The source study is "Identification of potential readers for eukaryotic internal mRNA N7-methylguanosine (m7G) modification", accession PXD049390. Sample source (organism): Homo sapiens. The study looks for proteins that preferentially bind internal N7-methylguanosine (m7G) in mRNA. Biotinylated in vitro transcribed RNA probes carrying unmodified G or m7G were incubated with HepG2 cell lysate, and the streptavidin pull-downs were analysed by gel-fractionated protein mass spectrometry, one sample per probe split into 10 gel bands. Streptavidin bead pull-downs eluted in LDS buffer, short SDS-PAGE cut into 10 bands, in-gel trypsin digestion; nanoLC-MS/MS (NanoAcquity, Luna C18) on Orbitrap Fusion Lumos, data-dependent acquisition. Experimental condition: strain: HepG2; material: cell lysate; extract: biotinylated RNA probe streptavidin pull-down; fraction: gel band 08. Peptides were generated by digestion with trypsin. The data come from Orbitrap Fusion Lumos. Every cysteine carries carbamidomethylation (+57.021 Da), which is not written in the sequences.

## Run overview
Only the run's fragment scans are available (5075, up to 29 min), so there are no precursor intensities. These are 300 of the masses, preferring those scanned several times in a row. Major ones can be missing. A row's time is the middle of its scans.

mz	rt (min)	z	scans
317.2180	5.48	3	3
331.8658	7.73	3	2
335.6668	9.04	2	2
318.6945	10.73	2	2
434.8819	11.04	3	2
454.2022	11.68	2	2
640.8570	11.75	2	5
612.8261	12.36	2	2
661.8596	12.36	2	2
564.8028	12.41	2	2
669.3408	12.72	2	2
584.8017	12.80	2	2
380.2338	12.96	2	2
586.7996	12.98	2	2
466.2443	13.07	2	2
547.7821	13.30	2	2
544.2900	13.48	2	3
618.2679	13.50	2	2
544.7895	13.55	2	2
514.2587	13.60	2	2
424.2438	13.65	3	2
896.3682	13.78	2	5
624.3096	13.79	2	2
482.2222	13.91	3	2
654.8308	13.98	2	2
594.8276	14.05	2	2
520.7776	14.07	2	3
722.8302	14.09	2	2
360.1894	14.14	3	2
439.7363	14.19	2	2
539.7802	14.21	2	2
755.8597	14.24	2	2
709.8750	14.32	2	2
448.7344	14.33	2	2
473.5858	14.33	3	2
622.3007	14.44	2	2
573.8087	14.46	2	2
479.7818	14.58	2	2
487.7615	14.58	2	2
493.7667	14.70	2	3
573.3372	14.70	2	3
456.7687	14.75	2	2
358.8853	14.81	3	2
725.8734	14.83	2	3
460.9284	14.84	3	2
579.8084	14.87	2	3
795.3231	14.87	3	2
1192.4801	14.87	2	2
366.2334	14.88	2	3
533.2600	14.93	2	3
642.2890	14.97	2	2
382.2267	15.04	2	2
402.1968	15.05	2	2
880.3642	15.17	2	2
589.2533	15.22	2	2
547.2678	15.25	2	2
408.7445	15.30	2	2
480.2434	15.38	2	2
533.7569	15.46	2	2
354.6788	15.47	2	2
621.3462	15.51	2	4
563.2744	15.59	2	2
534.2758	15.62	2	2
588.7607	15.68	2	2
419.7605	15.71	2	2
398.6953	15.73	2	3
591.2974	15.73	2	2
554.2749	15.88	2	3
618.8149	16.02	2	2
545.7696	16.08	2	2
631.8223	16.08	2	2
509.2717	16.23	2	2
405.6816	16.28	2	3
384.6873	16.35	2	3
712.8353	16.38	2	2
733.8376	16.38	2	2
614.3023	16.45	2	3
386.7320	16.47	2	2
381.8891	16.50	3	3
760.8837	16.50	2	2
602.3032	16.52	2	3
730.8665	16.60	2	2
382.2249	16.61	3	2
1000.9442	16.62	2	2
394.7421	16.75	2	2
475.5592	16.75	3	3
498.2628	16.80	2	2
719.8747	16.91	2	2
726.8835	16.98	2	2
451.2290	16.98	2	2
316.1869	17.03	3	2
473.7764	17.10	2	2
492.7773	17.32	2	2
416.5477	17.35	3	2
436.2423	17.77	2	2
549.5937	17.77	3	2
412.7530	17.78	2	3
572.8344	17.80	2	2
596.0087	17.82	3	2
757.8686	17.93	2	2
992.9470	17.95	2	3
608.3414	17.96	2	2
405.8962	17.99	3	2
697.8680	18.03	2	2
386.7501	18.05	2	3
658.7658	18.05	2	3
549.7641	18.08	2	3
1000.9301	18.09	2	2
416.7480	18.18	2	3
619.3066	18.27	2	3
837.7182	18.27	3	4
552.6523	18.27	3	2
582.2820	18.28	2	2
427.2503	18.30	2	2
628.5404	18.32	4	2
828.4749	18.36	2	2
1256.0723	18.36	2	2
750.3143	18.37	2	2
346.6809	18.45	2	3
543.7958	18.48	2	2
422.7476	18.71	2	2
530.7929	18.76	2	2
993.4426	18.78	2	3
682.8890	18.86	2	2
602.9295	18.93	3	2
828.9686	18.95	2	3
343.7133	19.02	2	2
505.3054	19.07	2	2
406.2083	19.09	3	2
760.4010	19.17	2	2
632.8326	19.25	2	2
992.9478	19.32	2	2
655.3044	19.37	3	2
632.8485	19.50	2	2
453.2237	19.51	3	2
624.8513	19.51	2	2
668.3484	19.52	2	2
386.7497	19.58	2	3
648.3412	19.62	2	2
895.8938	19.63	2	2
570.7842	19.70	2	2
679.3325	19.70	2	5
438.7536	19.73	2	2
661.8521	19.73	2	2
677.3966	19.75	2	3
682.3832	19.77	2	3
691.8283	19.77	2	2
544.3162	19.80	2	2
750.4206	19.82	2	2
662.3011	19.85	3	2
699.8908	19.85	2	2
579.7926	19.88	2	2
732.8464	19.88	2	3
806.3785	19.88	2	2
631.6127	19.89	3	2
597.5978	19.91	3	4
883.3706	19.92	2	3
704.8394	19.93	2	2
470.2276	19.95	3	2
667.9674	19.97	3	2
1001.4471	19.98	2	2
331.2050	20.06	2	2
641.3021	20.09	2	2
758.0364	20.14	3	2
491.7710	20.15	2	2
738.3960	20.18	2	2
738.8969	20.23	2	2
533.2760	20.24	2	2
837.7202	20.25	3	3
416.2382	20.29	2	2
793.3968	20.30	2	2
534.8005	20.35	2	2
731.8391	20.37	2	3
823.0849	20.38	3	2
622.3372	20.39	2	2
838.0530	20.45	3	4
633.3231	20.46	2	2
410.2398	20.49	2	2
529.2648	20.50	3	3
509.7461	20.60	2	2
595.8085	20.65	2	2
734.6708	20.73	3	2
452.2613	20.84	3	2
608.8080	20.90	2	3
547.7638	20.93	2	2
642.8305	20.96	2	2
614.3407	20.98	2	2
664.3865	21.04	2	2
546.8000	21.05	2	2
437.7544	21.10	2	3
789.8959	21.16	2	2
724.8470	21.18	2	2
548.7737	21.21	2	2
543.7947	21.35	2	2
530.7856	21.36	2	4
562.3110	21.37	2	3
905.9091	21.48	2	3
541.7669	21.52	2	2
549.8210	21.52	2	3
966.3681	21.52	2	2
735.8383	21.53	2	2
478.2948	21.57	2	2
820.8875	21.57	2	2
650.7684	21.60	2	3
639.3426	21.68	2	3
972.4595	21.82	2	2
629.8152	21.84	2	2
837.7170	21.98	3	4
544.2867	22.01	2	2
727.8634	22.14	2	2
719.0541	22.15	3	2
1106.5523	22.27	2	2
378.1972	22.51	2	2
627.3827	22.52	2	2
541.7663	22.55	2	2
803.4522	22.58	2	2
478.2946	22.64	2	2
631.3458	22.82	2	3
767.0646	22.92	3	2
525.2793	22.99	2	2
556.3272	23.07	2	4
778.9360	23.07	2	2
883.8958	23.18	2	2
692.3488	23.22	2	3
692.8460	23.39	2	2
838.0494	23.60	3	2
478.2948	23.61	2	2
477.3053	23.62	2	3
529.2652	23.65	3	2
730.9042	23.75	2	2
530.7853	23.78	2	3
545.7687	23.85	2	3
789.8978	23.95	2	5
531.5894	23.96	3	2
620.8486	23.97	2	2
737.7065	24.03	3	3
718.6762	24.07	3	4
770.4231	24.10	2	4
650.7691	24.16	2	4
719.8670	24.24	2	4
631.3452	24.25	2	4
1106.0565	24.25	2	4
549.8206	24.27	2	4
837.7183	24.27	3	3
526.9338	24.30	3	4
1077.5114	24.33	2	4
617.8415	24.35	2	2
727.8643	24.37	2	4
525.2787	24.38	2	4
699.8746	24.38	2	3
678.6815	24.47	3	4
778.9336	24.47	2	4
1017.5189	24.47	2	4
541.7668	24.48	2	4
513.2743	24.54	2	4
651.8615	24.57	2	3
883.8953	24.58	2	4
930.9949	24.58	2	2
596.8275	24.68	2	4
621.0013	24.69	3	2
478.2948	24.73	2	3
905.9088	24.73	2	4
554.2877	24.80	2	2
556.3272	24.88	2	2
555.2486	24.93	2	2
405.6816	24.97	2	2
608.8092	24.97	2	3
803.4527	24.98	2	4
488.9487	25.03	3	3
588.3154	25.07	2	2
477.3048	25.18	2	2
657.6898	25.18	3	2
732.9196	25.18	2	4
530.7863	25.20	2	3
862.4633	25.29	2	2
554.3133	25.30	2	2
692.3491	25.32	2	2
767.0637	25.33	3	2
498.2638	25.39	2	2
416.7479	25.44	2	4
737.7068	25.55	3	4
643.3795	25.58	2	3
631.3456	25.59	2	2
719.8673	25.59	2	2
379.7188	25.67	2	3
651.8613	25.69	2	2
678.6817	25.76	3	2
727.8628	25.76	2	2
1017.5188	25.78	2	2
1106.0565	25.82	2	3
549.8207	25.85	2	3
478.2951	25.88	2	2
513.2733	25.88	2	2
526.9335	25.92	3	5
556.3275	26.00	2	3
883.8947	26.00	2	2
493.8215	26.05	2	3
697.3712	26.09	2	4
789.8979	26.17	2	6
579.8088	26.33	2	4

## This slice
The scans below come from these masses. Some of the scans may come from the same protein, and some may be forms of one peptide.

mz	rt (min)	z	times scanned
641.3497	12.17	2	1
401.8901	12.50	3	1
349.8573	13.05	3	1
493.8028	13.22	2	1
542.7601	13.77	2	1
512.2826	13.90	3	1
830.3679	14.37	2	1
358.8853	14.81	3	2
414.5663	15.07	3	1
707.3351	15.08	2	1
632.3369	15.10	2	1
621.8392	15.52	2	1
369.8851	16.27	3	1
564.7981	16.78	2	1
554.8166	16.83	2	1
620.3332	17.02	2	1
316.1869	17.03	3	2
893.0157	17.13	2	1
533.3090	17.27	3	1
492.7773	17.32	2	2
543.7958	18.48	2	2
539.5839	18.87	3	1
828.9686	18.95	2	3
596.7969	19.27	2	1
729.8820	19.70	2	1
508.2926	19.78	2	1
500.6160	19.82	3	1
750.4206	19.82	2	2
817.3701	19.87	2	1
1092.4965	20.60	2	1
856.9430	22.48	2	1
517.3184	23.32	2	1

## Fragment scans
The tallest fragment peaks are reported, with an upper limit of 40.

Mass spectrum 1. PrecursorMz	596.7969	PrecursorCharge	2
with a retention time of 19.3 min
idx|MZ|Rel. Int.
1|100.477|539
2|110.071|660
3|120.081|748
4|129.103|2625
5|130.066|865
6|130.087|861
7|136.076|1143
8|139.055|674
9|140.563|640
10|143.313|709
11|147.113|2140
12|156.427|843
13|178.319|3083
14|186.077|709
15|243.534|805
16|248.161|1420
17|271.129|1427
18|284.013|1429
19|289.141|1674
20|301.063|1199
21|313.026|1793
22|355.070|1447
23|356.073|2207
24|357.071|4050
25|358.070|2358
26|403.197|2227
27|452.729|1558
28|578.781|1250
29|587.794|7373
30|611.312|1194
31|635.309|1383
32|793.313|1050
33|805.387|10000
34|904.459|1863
Marked peaks: nothing assigned
Peptide call: unassigned

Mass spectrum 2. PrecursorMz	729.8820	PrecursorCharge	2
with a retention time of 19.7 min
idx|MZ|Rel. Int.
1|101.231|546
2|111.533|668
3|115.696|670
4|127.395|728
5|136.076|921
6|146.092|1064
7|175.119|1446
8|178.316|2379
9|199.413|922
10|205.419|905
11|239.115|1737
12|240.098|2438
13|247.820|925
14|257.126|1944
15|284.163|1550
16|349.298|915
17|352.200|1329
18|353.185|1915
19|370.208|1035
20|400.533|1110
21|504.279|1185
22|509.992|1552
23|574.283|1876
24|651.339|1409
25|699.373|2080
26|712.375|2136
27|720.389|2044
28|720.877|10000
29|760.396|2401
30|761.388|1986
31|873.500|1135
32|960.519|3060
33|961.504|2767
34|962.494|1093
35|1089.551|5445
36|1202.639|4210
Marked peaks: precursor-H2O 2+ (720.877); y9 (1089.551); y10 (1202.639); y8 (960.519); b2-NH3 (240.098); y6 (760.396); b6 (699.373); b2 (257.126); b3-NH3 (353.185); b2-H2O (239.115); y1 (175.119); b3-H2O (352.200); y4 (504.279); b3 (370.208)
Peptide call: QQIQ(+0.98)SIQQSIER - 75% / QQIQSIQ(+0.98)QSIER - 10% / QQIQSIQQ(+0.98)SIER - 10%
The peaks do not settle the modification site.
From: NHP2-like protein 1 (SNU13, P55769)

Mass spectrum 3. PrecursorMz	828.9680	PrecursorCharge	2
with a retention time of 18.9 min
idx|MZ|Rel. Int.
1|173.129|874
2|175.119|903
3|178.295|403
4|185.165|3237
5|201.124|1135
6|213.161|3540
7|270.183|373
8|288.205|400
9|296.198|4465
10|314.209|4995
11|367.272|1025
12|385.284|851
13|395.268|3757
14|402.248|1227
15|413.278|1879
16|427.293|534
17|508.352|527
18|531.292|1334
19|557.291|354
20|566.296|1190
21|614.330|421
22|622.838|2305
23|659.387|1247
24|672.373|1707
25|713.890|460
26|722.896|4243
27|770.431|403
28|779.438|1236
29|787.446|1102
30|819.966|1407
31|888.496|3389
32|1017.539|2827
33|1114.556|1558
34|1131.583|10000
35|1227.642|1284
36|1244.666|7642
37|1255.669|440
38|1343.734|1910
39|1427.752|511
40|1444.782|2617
Marked peaks: y9 (1131.583); y10 (1244.666); b3 (314.209); b3-H2O (296.198); y12 2+ (722.896); b4-H2O (395.268); b2 (213.161); y7 (888.496); a2 (185.165); y8 (1017.539); y12 (1444.782); y10 2+ (622.838); y11 (1343.734); b4 (413.278); y11 2+ (672.373); y9-NH3 (1114.556); precursor-H2O 2+ (819.966); y4 (531.292); y10-NH3 (1227.642); y5 (659.387); y13 2+ (779.438); y3 (402.248); y9 2+ (566.296); int(TV) (201.124); y6 (787.446); y1 (175.119); int(TV-CO) (173.129); a4 (385.284); int(LTVI) (427.293); b5-H2O (508.352); y12-NH3 (1427.752); y12-H2O 2+ (713.890); y2 (288.205); y9-H2O 2+ (557.291)
Peptide call: VLTVINQ(+0.98)TQKENLR - 99%
From: Large ribosomal subunit protein uL29 (RPL35, P42766)

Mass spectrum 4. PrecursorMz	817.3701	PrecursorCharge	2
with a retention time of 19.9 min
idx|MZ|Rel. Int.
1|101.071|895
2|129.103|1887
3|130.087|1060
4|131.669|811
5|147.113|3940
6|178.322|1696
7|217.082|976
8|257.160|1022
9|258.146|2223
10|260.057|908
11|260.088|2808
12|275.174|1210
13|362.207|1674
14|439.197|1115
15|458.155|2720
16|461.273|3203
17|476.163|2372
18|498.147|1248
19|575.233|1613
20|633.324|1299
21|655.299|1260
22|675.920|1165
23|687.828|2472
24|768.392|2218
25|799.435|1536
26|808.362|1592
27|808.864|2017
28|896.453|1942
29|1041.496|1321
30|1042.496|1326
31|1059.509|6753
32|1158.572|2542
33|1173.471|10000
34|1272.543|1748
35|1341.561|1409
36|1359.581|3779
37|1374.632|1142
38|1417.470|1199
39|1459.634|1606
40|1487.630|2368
Marked peaks: b11 (1173.471); y9 (1059.509); y1 (147.113); b13 (1359.581); y4 (461.273); b3 (260.088); b5-H2O (458.155); y10 (1158.572); y12 2+ (687.828); b5 (476.163); b14 (1487.630); y2-NH3 (258.146); y7 (768.392); precursor-NH3 2+ (808.864); y8 (896.453); y1-H2O (129.103); b12 (1272.543); y3 (362.207); b6 (575.233); a14 (1459.634); precursor-H2O 2+ (808.362); b13-H2O (1341.561); y9-NH3 (1042.496); y9-H2O (1041.496); y6 (655.299); y2 (275.174); y12 (1374.632); y1-NH3 (130.087); y2-H2O (257.160); int(SE) (217.082); Q immonium (101.071)
Peptide call: SGDSEVYQLGDVSQK plus a sodium ion in place of a proton (+21.982 Da), site not determined - 90%
From: Single-stranded DNA-binding protein, mitochondrial (SSBP1, Q04837)

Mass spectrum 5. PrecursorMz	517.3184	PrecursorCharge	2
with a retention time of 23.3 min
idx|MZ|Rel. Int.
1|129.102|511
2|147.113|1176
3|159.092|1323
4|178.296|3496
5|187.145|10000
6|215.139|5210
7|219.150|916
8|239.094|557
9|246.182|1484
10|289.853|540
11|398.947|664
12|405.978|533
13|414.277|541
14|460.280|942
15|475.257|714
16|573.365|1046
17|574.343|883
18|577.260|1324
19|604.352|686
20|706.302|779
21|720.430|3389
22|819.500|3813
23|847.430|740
Marked peaks: a2 (187.145); b2 (215.139); y7 (819.500); y6 (720.430); y2 (246.182); y1 (147.113); y5 (573.365); y4 (460.280); int(FIVD) (475.257); y1-H2O (129.102)
Peptide call: TLVFIVDVK - 99%
From: Large ribosomal subunit protein uL23 (RPL23A, P62750)

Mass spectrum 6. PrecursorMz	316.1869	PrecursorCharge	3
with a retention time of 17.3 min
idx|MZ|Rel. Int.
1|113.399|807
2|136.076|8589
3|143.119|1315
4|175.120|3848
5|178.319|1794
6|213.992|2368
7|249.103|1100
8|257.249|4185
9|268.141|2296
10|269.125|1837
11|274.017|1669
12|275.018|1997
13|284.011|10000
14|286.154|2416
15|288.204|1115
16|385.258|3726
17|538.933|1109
Marked peaks: Y immonium (136.076); y1 (175.120); y3 (385.258); b2 (286.154); b2-H2O (268.141); b2-NH3 (269.125); y2 (288.204)
Peptide call: ERLYPLR - 99%
From: Large ribosomal subunit protein uL29 (RPL35, P42766)

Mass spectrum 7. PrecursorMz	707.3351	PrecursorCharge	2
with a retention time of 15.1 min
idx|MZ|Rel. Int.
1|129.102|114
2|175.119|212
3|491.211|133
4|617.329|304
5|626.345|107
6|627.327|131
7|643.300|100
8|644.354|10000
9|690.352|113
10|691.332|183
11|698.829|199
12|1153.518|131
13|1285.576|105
Marked peaks: precursor-NH3 2+ (698.829); b11 (1153.518); y1-H2O (129.102); y12 (1285.576)
Peptide call: KGTVEGFEPADNK plus a sodium ion in place of a proton (+21.982 Da), site not determined - 40% / other - 60%
From: Signal recognition particle 14 kDa protein (SRP14, P37108), if the peptide is right

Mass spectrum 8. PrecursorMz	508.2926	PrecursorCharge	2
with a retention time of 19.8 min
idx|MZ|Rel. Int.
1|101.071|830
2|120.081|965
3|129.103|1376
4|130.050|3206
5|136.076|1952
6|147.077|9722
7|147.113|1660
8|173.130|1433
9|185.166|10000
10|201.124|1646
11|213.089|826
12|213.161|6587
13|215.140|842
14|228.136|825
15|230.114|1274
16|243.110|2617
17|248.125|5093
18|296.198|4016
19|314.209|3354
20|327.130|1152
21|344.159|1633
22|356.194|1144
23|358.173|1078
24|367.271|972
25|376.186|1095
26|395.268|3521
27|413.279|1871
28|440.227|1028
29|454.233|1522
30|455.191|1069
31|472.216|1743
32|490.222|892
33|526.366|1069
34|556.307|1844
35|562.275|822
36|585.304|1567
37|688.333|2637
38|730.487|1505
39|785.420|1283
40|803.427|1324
Relative to scan 3, this peptide measures about 641.35 Da lighter. The peaks in common include scan 3's b2, b3 and b4. Moved by the same mass: that scan's y8 to 376.186 (y3 here), y9 to 490.222 (y4 here), y12 to 803.427 (y7 here).
Marked peaks: a2 (185.166); y1 (147.077); b2 (213.161); y2 (248.125); b3-H2O (296.198); b4-H2O (395.268); b3 (314.209); y1-NH3 (130.050); int(NQ) (243.110); b4 (413.279); y4-H2O (472.216); int(TV) (201.124); int(NQT) (344.159); y5-H2O (585.304); int(TV-CO) (173.130); y7 (803.427); y7-H2O (785.420); y2-H2O (230.114); int(INQ) (356.194); y3 (376.186); y3-H2O (358.173); b5 (526.366); y4 (490.222); int(LT) (215.140); Q immonium (101.071); int(IN) (228.136)
Peptide call: VLTVINQTQ - 99%
From: Large ribosomal subunit protein uL29 (RPL35, P42766)

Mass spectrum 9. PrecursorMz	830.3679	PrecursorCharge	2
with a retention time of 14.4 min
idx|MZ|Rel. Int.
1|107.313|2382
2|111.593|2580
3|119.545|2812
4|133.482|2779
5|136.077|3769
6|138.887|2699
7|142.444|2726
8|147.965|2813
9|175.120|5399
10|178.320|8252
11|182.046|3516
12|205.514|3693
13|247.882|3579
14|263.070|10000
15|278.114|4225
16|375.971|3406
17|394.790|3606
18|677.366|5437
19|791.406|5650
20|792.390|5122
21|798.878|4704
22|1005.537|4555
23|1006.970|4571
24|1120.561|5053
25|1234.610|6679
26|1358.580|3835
Marked peaks: b2 (263.070); y11 (1234.610); y7 (791.406); y6 (677.366); y1 (175.120); y10 (1120.561); y9 (1005.537); int(YN) (278.114); Y immonium (136.077)
Peptide call: DM(+15.99)YNDTLNGSTEKR - 99%
From: KH domain-containing RNA-binding protein QKI (QKI, Q96PU8)

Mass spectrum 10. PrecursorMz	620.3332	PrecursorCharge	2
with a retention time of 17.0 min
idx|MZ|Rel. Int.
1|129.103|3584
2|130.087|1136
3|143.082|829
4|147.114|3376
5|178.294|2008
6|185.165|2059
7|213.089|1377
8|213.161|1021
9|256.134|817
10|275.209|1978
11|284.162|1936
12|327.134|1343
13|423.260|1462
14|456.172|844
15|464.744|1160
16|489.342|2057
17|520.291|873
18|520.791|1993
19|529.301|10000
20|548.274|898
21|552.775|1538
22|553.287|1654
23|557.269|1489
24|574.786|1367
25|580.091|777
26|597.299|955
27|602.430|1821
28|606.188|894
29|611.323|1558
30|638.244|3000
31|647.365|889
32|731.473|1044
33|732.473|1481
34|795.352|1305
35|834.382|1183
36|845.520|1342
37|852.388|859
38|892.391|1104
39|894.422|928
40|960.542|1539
Marked peaks: y9 2+ (529.301); y1-H2O (129.103); y1 (147.114); b6 (638.244); y4 (489.342); y9-NH3 2+ (520.791); y2 (275.209); y5 (602.430); precursor-H2O 2+ (611.323); y8 (960.542); y7 2+ (423.260); int(PD) (213.089); int(PDN) (327.134); y7 (845.520); y1-NH3 (130.087); y6 (731.473); y9-H2O 2+ (520.291); b8 (852.388); int(PDNE) (456.172)
Peptide call: (-17.03)-QAPDNEITIKK - 99%
From: Cell growth-regulating nucleolar protein (LYAR, Q9NX58)

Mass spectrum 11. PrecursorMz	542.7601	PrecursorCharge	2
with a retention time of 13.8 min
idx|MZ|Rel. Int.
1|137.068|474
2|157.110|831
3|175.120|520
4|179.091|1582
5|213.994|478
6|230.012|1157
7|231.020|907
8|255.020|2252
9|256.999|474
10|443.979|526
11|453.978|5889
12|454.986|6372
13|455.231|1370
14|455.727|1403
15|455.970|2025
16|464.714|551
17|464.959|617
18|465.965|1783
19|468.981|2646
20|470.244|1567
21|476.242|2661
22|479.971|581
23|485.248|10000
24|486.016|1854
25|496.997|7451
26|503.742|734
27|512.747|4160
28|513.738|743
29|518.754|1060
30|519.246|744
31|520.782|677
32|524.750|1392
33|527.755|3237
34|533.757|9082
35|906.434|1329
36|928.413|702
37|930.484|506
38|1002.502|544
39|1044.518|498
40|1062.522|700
Marked peaks: b4 (485.248); precursor-H2O 2+ (533.757); y1-H2O (157.110); y7 (928.413); y7 2+ (464.714); y1 (175.120)
Peptide call: REQADFYR - 80% / other - 20%
From: Chromodomain-helicase-DNA-binding protein 6 (CHD6, Q8TD26), if the peptide is right

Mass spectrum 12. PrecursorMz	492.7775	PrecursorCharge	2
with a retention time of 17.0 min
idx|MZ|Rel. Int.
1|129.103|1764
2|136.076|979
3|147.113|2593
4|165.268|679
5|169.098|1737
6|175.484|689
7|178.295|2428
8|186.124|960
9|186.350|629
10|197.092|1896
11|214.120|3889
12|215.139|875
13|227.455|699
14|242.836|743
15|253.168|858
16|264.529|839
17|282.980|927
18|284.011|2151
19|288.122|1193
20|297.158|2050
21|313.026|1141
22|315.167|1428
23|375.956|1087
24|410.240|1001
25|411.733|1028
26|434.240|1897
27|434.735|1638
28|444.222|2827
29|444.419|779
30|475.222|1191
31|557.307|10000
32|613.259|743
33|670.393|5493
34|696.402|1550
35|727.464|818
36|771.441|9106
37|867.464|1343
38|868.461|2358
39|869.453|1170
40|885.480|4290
Marked peaks: y5 (557.307); y7 (771.441); y6 (670.393); y8 (885.480); b2 (214.120); y4 (444.222); y8-NH3 (868.461); b3-H2O (297.158); y8-H2O 2+ (434.240); b2-NH3 (197.092); y8-NH3 2+ (434.735); b3 (315.167); y8-H2O (867.464); y3 (288.122); b4-H2O (410.240); a2 (186.124); int(TL) (215.139)
Peptide call: VNTLIRPDG - 99%
From: Large ribosomal subunit protein uL23 (RPL23A, P62750)

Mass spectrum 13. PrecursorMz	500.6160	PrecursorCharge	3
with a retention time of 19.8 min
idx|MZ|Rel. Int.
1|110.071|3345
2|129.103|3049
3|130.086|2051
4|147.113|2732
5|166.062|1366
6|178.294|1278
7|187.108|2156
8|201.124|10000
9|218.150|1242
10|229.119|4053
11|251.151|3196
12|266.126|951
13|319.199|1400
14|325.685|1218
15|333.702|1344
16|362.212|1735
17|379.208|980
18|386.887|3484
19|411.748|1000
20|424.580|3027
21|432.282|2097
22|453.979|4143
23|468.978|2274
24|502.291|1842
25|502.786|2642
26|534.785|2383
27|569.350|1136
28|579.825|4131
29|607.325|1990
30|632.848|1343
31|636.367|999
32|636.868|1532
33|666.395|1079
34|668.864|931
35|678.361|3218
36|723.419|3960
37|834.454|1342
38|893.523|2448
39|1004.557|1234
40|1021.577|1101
Marked peaks: a2 (201.124); y11 2+ (579.825); b2 (229.119); y7 (723.419); y11 3+ (386.887); H immonium (110.071); b6 (678.361); int(LH) (251.151); y1-H2O (129.103); y12 3+ (424.580); y1 (147.113); y10-NH3 2+ (502.786); y9 (893.523); b10 2+ (534.785); y4 (432.282); y1-NH3 (130.086); b5 (607.325); y10-H2O 2+ (502.291); y7 2+ (362.212); y12 2+ M+1 (636.868); y3 (319.199); y6 2+ (333.702); b12-H2O 2+ (632.848); b8 (834.454); y2 (218.150); y10-NH3 (1004.557); y5 (569.350); y10 (1021.577); y6 (666.395); y8 2+ (411.748); y12 2+ (636.367); int(LHQ) (379.208); int(HQ) (266.126); b13-NH3 2+ (668.864)
Peptide call: DLLHQAVGPHLTAK - 99%
From: Tumor necrosis factor alpha-induced protein 8-like protein 1 (TNFAIP8L1, Q8WVP5)

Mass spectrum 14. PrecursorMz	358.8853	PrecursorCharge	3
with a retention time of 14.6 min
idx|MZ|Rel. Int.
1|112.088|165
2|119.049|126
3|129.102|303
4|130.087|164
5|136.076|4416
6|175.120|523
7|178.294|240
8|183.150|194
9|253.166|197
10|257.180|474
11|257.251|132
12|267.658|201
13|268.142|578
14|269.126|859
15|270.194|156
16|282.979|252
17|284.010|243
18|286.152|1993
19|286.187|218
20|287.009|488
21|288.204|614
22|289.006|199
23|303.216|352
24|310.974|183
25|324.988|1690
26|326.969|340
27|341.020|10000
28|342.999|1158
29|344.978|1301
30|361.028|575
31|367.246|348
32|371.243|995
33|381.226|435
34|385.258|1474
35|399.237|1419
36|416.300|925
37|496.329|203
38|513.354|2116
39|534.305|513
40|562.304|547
Compared with scan 6, the neutral mass is about 128.10 Da heavier. The peaks in common include scan 6's b2. Shifted by that mass: scan 6's y1 to 303.216 (y2 here), y2 to 416.300 (y3 here), y3 to 513.354 (y4 here).
Marked peaks: Y immonium (136.076); y4 (513.354); b2 (286.152); b3 (399.237); a3 (371.243); y3 (416.300); b2-NH3 (269.126); b2-H2O (268.142); b4 (562.304); a4 (534.305); y4 2+ (257.180); b3-H2O (381.226); y2 (303.216); int(PLR) (367.246); y1-H2O (129.102); y2-NH3 (286.187); y4-NH3 (496.329); R-NH3 immonium (112.088); y1-NH3 (130.087); int(RL) (270.194)
Peptide call: ERLYPLRK - 99%
From: Large ribosomal subunit protein uL29 (RPL35, P42766)

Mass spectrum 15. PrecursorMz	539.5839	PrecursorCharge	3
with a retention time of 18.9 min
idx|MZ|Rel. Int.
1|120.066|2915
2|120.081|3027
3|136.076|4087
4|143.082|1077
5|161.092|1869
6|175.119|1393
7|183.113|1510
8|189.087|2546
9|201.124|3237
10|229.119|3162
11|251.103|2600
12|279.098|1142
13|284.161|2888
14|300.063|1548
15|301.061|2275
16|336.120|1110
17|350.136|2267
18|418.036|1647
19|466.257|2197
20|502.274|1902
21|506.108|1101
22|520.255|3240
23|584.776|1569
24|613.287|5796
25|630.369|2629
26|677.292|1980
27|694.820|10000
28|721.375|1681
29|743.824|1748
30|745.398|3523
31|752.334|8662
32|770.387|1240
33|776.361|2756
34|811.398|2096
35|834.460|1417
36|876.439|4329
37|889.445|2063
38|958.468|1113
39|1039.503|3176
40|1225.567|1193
Marked peaks: y11 2+ (694.820); y12 2+ (752.334); y10 2+ (613.287); y7 (876.439); Y immonium (136.076); y6 (745.398); y8 2+ (520.255); a2 (201.124); y8 (1039.503); b2 (229.119); y5 (630.369); int(DY-CO) (251.103); int(YGE) (350.136); y4 (502.274); y12-NH3 2+ (743.824); y9 2+ (584.776); y1 (175.119); y10 (1225.567); int(DY) (279.098); int(DYG) (336.120)
Peptide call: IDYGEYMDKNNVR - 99%
From: Single-stranded DNA-binding protein, mitochondrial (SSBP1, Q04837)

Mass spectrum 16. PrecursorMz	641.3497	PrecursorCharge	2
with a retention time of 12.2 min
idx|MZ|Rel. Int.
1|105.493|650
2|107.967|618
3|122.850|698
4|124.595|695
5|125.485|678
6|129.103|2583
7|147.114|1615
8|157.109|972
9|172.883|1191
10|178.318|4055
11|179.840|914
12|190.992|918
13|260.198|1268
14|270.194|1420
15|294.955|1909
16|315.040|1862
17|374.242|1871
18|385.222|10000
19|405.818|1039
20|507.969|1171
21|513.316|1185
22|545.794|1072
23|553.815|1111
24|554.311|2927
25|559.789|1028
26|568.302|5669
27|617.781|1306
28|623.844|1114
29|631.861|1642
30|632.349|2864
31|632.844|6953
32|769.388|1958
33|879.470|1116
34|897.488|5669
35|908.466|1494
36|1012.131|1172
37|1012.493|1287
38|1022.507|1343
Marked peaks: b3 (385.222); precursor-NH3 2+ (632.844); b9 2+ (568.302); y7 (897.488); precursor-H2O 2+ (632.349); y1-H2O (129.103); y6 (769.388); y3 (374.242); y1 (147.114); b7 (908.466); b2 (270.194); b8 (1022.507); y2 (260.198); b4 (513.316); y7-H2O (879.470); b9-NH3 2+ (559.789)
Peptide call: RLN(+0.98)KHEENLK - 99%
From: Large ribosomal subunit protein uL29 (RPL35, P42766)

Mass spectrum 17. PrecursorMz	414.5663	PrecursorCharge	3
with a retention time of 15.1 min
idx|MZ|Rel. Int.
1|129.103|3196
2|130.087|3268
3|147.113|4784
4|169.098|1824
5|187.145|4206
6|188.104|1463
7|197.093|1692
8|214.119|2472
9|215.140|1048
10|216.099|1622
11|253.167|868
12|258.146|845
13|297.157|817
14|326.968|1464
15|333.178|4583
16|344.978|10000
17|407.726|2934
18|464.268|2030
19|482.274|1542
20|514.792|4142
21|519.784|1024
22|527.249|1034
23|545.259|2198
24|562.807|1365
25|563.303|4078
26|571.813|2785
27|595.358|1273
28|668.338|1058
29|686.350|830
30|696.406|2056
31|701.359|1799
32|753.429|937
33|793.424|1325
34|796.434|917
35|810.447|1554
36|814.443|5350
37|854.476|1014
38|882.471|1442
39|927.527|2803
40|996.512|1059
Against scan 12, this peptide measures about 257.14 Da heavier. The peaks in common include scan 12's b2. Moved by the same mass: that scan's y3 to 545.259 (y5 here), y4 to 701.359 (y6 here), y5 to 814.443 (y7 here), y6 to 927.527 (y8 here).
Marked peaks: y7 (814.443); y1 (147.113); y3 (333.178); int(TL-CO) (187.145); y9 2+ (514.792); y10-NH3 2+ (563.303); y1-NH3 (130.087); y1-H2O (129.103); y7 2+ (407.726); y8 (927.527); y10 2+ (571.813); b2 (214.119); y5 (545.259); y8 2+ (464.268); y6 (701.359); b2-NH3 (197.093); int(NT) (216.099); int(IRPD) (482.274); int(NT-CO) (188.104); y10-H2O 2+ (562.807); int(TL) (215.140); y5-H2O (527.249); y7-H2O (796.434); y2-H2O (258.146); b3-H2O (297.157)
Peptide call: VNTLIRPDGEK - 99%
From: Large ribosomal subunit protein uL23 (RPL23A, P62750)

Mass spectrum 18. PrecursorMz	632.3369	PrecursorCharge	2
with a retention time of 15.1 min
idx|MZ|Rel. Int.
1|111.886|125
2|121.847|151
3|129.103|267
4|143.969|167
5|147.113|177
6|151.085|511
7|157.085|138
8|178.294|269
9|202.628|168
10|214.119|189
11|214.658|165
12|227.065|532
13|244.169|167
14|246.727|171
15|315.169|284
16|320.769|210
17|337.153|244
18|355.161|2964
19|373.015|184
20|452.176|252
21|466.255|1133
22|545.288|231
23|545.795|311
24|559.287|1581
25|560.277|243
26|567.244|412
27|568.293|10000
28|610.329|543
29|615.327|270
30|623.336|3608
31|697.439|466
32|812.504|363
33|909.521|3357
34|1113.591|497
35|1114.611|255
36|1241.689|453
Against scan 17, the neutral mass is about 21.98 Da heavier. The peaks in common include that scan's b2 and y1. Shifted by that mass: scan 17's y3 to 355.161, y5 to 567.244.
Marked peaks: precursor-H2O 2+ (623.336); b8 (909.521); y3 (355.161); b10 2+ (559.287); y8-H2O 2+ (466.255); b6 (697.439); y5 (567.244); b3 (315.169); y1-H2O (129.103); y4-H2O (452.176); y3-H2O (337.153); b2 (214.119); y1 (147.113)
Peptide call: VNTLIRPDGEK, carrying a sodium ion in place of a proton (+21.982 Da) at an undetermined site - 90%
From: Large ribosomal subunit protein uL23 (RPL23A, P62750)

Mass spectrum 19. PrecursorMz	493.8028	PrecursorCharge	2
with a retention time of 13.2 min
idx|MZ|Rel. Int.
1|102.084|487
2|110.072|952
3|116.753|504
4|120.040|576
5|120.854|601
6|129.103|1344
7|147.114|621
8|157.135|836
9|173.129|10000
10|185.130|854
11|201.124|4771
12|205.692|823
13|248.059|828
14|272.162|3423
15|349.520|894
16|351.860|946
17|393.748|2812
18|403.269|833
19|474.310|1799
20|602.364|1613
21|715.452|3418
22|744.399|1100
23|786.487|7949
Marked peaks: a2 (173.129); y7 (786.487); b2 (201.124); b3 (272.162); y6 (715.452); y7 2+ (393.748); y4 (474.310); y5 (602.364); y1-H2O (129.103); int(LA) (185.130); int(LA-CO) (157.135); y3 (403.269); y1 (147.114)
Peptide call: SLALQAQKK - 99%
From: Tumor necrosis factor alpha-induced protein 8-like protein 1 (TNFAIP8L1, Q8WVP5) (or a close relative)

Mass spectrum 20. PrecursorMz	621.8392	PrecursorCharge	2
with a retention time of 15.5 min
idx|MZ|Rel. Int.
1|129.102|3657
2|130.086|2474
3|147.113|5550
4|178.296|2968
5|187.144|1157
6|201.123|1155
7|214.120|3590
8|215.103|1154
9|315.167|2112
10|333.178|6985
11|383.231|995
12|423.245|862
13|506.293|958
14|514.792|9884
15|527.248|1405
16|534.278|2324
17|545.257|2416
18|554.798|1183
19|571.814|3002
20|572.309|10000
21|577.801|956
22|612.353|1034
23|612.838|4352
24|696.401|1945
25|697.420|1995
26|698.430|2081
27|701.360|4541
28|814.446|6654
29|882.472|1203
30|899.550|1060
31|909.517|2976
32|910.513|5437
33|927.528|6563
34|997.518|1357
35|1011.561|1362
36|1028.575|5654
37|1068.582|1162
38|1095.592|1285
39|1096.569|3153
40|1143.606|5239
Relative to scan 17, this peptide measures about 0.99 Da heavier. Recurring here: that scan's y1, y3, y5, y6, y7, y8 and y9 2+. Moved by the same mass, divided by the ion's charge: that scan's b2 to 215.103, y10 2+ to 572.309.
Marked peaks: y10 2+ (572.309); y9 2+ (514.792); y3 (333.178); y7 (814.446); y8 (927.528); y9 (1028.575); y1 (147.113); b8 (910.513); y10 (1143.606); y6 (701.360); precursor-H2O 2+ (612.838); y1-H2O (129.102); b10 (1096.569); y8-H2O (909.517); y1-NH3 (130.086); y5 (545.257); y3-H2O (315.167); b6 (698.430); y5-H2O (527.248); y9-NH3 (1011.561); b2 (215.103)
Peptide call: VN(+0.98)TLIRPDGEK - 99%
From: Large ribosomal subunit protein uL23 (RPL23A, P62750)

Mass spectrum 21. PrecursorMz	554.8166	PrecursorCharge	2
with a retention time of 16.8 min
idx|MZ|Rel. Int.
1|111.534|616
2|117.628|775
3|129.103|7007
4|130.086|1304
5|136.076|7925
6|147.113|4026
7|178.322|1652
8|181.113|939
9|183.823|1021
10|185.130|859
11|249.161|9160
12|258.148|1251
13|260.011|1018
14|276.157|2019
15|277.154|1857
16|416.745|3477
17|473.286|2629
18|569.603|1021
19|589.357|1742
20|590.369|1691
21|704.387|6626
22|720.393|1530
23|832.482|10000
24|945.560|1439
Marked peaks: y7 (832.482); a2 (249.161); Y immonium (136.076); y1-H2O (129.103); y6 (704.387); y1 (147.113); y7 2+ (416.745); y8 2+ (473.286); y2 (276.157); b2 (277.154); y5 (589.357); b6 (720.393); y8 (945.560); y1-NH3 (130.086); y2-H2O (258.148)
Peptide call: YLKDVTLQ(+0.98)K - 99%
From: Large ribosomal subunit protein uL22 (RPL17, P18621)

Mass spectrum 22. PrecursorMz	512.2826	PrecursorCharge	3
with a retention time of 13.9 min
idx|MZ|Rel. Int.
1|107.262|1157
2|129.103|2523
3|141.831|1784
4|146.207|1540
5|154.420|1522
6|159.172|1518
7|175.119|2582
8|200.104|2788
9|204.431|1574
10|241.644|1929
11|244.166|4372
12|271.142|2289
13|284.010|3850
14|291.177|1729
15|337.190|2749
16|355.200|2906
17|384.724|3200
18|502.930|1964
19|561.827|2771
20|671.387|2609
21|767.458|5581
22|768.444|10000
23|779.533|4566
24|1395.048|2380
Marked peaks: y7 (768.444); y7 2+ (384.724); int(PASV) (355.200); b2 (200.104); y6 (671.387); y1 (175.119); b3 (271.142)
Peptide call: AQAAAPASVPAQ(+0.98)APKR - 85% / other - 15%
From: Large ribosomal subunit protein eL29 (RPL29, P47914)

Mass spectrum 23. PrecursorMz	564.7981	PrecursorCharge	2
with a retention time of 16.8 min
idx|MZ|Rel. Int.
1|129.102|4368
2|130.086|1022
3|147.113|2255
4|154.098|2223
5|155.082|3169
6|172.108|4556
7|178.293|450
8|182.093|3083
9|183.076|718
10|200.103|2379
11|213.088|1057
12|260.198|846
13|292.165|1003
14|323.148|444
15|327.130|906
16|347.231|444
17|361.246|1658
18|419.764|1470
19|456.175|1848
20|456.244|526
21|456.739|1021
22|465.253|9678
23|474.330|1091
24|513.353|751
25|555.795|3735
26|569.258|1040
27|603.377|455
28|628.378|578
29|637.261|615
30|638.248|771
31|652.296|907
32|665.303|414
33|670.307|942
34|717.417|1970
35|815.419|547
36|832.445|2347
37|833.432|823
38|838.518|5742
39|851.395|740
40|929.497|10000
Marked peaks: y8 (929.497); y8 2+ (465.253); a2 (172.108); y1-H2O (129.102); precursor-H2O 2+ (555.795); b2-H2O (182.093); b2 (200.103); y7 (832.445); y1 (147.113); y6 (717.417); int(PDNE) (456.175); y3 (361.246); y4 (474.330); int(PD) (213.088); int(PDNEI) (569.258); y1-NH3 (130.086); y8-NH3 2+ (456.739); int(PDNEIT) (670.307); int(PDN) (327.130); y2 (260.198); b6-NH3 (638.248); b8-H2O (851.395); b2-NH3 (183.076); b6-H2O (637.261); y7-NH3 (815.419); y8-H2O 2+ (456.244); y5 (603.377)
Peptide call: QAPDNEITIK - 99%
From: Cell growth-regulating nucleolar protein (LYAR, Q9NX58)

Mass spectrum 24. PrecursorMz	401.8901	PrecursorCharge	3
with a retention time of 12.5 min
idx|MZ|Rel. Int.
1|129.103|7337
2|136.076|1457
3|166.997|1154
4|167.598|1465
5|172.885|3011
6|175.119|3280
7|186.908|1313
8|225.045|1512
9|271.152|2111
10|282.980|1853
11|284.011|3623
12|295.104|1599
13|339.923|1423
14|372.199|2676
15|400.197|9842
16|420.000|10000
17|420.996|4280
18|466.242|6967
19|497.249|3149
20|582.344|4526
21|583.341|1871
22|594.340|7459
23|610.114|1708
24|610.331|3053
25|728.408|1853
Marked peaks: b3 (400.197); y4 (594.340); y3 (466.242); y1 (175.119); b4 (497.249); b5 (610.331); a3 (372.199); b2 (271.152); Y immonium (136.076)
Peptide call: RNEPIKYQR - 99%
From: Probable ribosome biogenesis protein RLP24 (RSL24D1, Q9UHA3)

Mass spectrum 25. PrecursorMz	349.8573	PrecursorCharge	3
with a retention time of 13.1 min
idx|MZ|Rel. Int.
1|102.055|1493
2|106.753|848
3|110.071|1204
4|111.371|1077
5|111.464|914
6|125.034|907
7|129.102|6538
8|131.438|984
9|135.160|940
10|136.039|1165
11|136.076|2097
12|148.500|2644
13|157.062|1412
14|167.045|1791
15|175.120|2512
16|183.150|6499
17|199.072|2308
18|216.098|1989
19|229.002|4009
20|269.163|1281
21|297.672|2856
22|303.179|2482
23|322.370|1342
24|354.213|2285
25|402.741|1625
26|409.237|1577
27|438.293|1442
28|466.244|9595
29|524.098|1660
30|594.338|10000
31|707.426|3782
Against scan 24, the neutral mass is about 156.10 Da lighter. Recurring here: that scan's y1, y3 and y4.
Marked peaks: y4 (594.338); y3 (466.244); y5 (707.426); y4 2+ (297.672); y1 (175.120); y2 (303.179); y5 2+ (354.213); Y immonium (136.076); a2 (216.098); y6 2+ (402.741); E immonium (102.055)
Peptide call: NEPIKYQR - 99%
From: Probable ribosome biogenesis protein RLP24 (RSL24D1, Q9UHA3)

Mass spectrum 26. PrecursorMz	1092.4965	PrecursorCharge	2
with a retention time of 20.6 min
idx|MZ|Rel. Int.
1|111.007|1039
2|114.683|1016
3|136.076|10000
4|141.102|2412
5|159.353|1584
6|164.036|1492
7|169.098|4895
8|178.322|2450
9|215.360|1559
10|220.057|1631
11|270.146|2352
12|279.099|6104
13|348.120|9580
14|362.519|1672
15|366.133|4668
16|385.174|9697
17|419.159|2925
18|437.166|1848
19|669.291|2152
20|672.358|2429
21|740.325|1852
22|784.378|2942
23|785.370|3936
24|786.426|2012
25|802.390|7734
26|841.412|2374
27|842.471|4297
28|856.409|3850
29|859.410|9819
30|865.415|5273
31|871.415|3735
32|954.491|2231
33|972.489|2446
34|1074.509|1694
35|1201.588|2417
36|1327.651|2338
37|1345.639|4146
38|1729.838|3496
Marked peaks: nothing assigned
Peptide call: none found

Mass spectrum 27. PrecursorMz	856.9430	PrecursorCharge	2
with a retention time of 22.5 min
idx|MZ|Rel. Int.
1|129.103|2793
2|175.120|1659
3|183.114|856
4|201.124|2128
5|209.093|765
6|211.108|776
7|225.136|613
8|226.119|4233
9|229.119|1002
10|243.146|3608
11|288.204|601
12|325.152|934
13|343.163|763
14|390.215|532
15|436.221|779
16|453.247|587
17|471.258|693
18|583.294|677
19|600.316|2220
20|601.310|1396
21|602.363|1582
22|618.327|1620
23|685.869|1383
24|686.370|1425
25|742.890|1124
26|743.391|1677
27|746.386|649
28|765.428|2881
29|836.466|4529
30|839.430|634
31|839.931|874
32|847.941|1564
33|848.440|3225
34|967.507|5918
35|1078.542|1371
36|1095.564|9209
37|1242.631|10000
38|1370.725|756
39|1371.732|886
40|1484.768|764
Marked peaks: y10 (1242.631); y9 (1095.564); y8 (967.507); y7 (836.466); int(NK) (243.146); precursor-NH3 2+ (848.440); y6 (765.428); b5-H2O (600.316); a2 (201.124); y12 2+ M+1 (743.391); y1 (175.120); b5 (618.327); y5 (602.363); precursor-H2O 2+ (847.941); y11 2+ M+1 (686.370); y11 2+ (685.869); y9-NH3 (1078.542); y12 2+ (742.890); b2 (229.119); b3-H2O (325.152); y11 M+1 (1371.732); b2-H2O (211.108); y12 (1484.768); b3 (343.163); y11 (1370.725); b4 (471.258); b6 (746.386); y2 (288.204); b4-H2O (453.247); int(NKF) (390.215)
Peptide call: EVNKFQMAYSNLLR - 99%
From: Signal recognition particle 14 kDa protein (SRP14, P37108)

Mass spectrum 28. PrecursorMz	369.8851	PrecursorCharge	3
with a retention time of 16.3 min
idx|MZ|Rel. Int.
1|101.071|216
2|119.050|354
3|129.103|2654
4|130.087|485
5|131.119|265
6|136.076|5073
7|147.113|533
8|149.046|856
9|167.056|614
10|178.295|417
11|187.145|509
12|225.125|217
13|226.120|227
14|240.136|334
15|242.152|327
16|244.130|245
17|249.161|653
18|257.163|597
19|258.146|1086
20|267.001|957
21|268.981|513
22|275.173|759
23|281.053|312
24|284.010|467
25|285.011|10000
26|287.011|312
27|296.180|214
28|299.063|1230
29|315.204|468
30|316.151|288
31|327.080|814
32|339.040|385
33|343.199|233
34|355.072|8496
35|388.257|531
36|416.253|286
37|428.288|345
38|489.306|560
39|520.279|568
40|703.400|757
Compared with scan 21, this peptide measures about 0.99 Da lighter. The peaks in common include that scan's y1. Moved by the same mass, divided by the ion's charge: that scan's y2 to 275.173, y6 to 703.400, y7 2+ to 416.253.
Marked peaks: Y immonium (136.076); y1-H2O (129.103); y2-NH3 (258.146); y2 (275.173); y6 (703.400); a2 (249.161); y2-H2O (257.163); b4 (520.279); y4 (489.306); y1 (147.113); y3 (388.257); y1-NH3 (130.087); int(DVT) (316.151); y7 2+ (416.253); y6-H2O 2+ (343.199); Q immonium (101.071)
Peptide call: YLKDVTLQK - 99%
From: Large ribosomal subunit protein uL22 (RPL17, P18621)

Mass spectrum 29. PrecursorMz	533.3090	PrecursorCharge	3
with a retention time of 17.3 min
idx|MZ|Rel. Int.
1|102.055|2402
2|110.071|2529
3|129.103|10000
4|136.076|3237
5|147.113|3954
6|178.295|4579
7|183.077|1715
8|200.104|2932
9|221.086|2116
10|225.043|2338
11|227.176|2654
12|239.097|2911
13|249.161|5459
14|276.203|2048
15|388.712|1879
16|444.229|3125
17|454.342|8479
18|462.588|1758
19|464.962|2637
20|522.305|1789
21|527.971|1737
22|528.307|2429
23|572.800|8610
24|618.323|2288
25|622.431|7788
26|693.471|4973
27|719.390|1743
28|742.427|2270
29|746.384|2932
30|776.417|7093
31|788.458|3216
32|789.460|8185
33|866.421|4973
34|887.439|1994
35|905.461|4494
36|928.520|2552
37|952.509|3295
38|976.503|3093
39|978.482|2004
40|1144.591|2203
Marked peaks: y1-H2O (129.103); y11 2+ (572.800); b4 (454.342); b6 (622.431); y7 (776.417); b7 (693.471); y8 (905.461); y1 (147.113); y8-H2O 2+ (444.229); y9 (976.503); int(LL) (227.176); E immonium (102.055); y11 (1144.591); b5 2+ (276.203); y8-H2O (887.439); y7 2+ (388.712); y6 (719.390)
Peptide call: KLLVPAAEGEDSLKK - 99%
From: KH domain-containing RNA-binding protein QKI (QKI, Q96PU8)

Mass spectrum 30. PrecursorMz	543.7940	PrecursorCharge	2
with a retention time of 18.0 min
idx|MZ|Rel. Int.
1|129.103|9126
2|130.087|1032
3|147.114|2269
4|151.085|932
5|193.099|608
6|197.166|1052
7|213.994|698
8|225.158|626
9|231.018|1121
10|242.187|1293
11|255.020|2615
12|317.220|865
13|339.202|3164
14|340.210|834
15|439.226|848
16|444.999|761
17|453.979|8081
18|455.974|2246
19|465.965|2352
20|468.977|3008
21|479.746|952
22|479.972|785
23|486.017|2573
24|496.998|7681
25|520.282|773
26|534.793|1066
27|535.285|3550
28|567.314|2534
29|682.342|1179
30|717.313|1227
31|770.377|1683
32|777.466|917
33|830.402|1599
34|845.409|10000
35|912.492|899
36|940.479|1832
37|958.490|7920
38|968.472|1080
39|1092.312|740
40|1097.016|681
Marked peaks: y7 (845.409); y1-H2O (129.103); y8 (958.490); precursor-NH3 2+ (535.285); y5 (567.314); y1 (147.114); b8 (940.479); b6 (770.377); b2 (242.187); y6 (682.342); precursor-H2O 2+ (534.793); y1-NH3 (130.087); y8 2+ (479.746); y3 (317.220); b4 (520.282); b2-NH3 (225.158)
Peptide call: KLYDIDVAK, carrying a sodium ion in place of a proton (+21.982 Da) at an undetermined site - 90%
From: Large ribosomal subunit protein uL23 (RPL23A, P62750)

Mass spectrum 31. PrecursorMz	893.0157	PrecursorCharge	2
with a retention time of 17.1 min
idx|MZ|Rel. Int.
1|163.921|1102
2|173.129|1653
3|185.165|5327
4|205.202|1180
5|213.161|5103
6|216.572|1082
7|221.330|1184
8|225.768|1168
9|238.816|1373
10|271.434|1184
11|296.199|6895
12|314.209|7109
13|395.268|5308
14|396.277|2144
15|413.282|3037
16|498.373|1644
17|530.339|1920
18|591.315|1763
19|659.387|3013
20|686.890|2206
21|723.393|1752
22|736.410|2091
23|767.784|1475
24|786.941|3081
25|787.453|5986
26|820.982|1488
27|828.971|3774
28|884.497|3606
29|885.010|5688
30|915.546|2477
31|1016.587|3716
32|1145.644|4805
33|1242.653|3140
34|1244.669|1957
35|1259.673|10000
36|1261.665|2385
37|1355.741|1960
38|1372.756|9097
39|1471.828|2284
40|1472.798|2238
Compared with scan 3, this peptide measures about 128.10 Da heavier. The peaks in common include that scan's b2, b3 and b4. Shifted by that mass: that scan's y3 to 530.339 (y4 here), y4 to 659.387 (y5 here), y6 to 915.546 (y7 here), y7 to 1016.587 (y8 here), y8 to 1145.644 (y9 here).
Marked peaks: y10 (1259.673); y11 (1372.756); b3 (314.209); b3-H2O (296.199); a2 (185.165); b4-H2O (395.268); b2 (213.161); y9 (1145.644); y8 (1016.587); precursor-NH3 2+ (884.497); y10-NH3 (1242.653); y13 2+ (786.941); b4 (413.282); y5 (659.387); y7 (915.546); y12 (1471.828); y11 2+ (686.890); y12 2+ (736.410); y11-NH3 (1355.741); y4 (530.339)
Peptide call: VLTVINQ(+0.98)TQKENLRK - 98%
From: Large ribosomal subunit protein uL29 (RPL35, P42766)

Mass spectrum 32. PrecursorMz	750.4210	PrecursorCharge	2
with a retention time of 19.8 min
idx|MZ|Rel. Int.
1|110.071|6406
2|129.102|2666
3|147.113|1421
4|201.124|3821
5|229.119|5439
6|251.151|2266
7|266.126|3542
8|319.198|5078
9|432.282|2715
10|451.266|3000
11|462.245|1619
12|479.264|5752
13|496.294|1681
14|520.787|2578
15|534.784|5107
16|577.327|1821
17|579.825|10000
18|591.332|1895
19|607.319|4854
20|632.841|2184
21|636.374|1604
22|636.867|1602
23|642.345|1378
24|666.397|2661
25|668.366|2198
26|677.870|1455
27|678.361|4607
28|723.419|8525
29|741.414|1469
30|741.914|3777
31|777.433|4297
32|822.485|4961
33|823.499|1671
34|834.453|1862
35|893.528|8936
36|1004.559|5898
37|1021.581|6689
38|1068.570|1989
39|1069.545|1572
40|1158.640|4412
The same neutral mass as scan 13, at another charge and at about the same time. The peaks in common include that scan's y3, y4, y6, y7, y9, y10, y11 2+ and y12 2+.
Marked peaks: y11 2+ (579.825); y9 (893.528); y7 (723.419); y10 (1021.581); H immonium (110.071); y10-NH3 (1004.559); b4 (479.264); b2 (229.119); b10 2+ (534.784); y3 (319.198); y8 (822.485); b5 (607.319); b6 (678.361); y11 (1158.640); b7 (777.433); a2 (201.124); precursor-NH3 2+ (741.914); int(HQ) (266.126); a4 (451.266); y4 (432.282); y1-H2O (129.102); y6 (666.397); int(LH) (251.151); b13-H2O 2+ (668.366); b12-H2O 2+ (632.841); b10 (1068.570); b11 2+ (591.332); b8 (834.453); y12 2+ (636.374); precursor-H2O 2+ (741.414); y1 (147.113)
Peptide call: DLLHQAVGPHLTAK - 99%
From: Tumor necrosis factor alpha-induced protein 8-like protein 1 (TNFAIP8L1, Q8WVP5)

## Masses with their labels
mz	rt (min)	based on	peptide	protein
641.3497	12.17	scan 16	RLN(+0.98)KHEENLK	RPL35
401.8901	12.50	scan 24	RNEPIKYQR	RSL24D1
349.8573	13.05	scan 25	NEPIKYQR	RSL24D1
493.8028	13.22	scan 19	SLALQAQKK	TNFAIP8L1 (or a close relative)
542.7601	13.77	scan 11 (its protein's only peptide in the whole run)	REQADFYR (uncertain)	CHD6, if the peptide is right (rests on one peptide)
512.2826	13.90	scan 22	AQAAAPASVPAQ(+0.98)APKR	RPL29
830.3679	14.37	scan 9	DM(+15.99)YNDTLNGSTEKR	QKI
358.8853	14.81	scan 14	ERLYPLRK	RPL35
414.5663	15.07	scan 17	VNTLIRPDGEK	RPL23A
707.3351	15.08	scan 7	KGTVEGFEPADNK with a sodium ion in place of a proton (+21.982 Da) (unlocalised) (only a guess)	SRP14, if the peptide is right
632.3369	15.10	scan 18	VNTLIRPDGEK, carrying a sodium ion in place of a proton (+21.982 Da) at an undetermined site	RPL23A
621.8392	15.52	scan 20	VN(+0.98)TLIRPDGEK	RPL23A
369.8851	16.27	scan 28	YLKDVTLQK	RPL17
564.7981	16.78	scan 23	QAPDNEITIK	LYAR
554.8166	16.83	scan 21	YLKDVTLQ(+0.98)K	RPL17
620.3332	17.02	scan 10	(-17.03)-QAPDNEITIKK	LYAR
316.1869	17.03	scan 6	ERLYPLR	RPL35
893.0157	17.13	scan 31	VLTVINQ(+0.98)TQKENLRK	RPL35
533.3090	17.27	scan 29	KLLVPAAEGEDSLKK	QKI
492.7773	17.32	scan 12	VNTLIRPDG	RPL23A
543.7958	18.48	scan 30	KLYDIDVAK with a sodium ion in place of a proton (+21.982 Da) (unlocalised)	RPL23A
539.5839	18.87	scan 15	IDYGEYMDKNNVR	SSBP1
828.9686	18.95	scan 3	VLTVINQ(+0.98)TQKENLR	RPL35
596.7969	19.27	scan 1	not assigned	-
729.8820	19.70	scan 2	QQIQ(+0.98)SIQQSIER (site uncertain)	SNU13
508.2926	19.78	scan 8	VLTVINQTQ	RPL35
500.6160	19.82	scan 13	DLLHQAVGPHLTAK	TNFAIP8L1
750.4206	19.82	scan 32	DLLHQAVGPHLTAK	TNFAIP8L1
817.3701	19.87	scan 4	SGDSEVYQLGDVSQK and a sodium ion in place of a proton (+21.982 Da), position not fixed by the fragments	SSBP1
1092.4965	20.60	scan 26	not assigned	-
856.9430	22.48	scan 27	EVNKFQMAYSNLLR	SRP14
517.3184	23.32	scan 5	TLVFIVDVK	RPL23A

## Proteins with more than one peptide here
- Scans 3, 6, 8, 14, 16 and 31: 6 peptides of Large ribosomal subunit protein uL29 (RPL35, P42766). These scans cover residues 57-71, 94-103 and 111-118 of its 123 residues.
- Scans 4 and 15: 2 peptides of Single-stranded DNA-binding protein, mitochondrial (SSBP1, Q04837). These scans cover residues 67-81 and 114-126 of its 148 residues.
- Scans 5, 12, 17, 18, 20 and 30: 4 peptides of Large ribosomal subunit protein uL23 (RPL23A, P62750). These scans cover residues 95-103 and 115-134 of its 156 residues.
- Scans 9 and 29: 2 peptides of KH domain-containing RNA-binding protein QKI (QKI, Q96PU8). These scans cover residues 55-68 and 177-191 of its 341 residues.
- Scans 10 and 23: 2 peptides of Cell growth-regulating nucleolar protein (LYAR, Q9NX58). These scans cover residues 321-331 of its 379 residues.
- Scans 13, 19 and 32: 2 peptides of Tumor necrosis factor alpha-induced protein 8-like protein 1 (TNFAIP8L1, Q8WVP5). These scans cover residues 8-16 and 125-138 of its 186 residues. 1 of the peptides could also come from a close relative.
- Scans 24 and 25: 2 peptides of Probable ribosome biogenesis protein RLP24 (RSL24D1, Q9UHA3). These scans cover residues 75-83 of its 163 residues.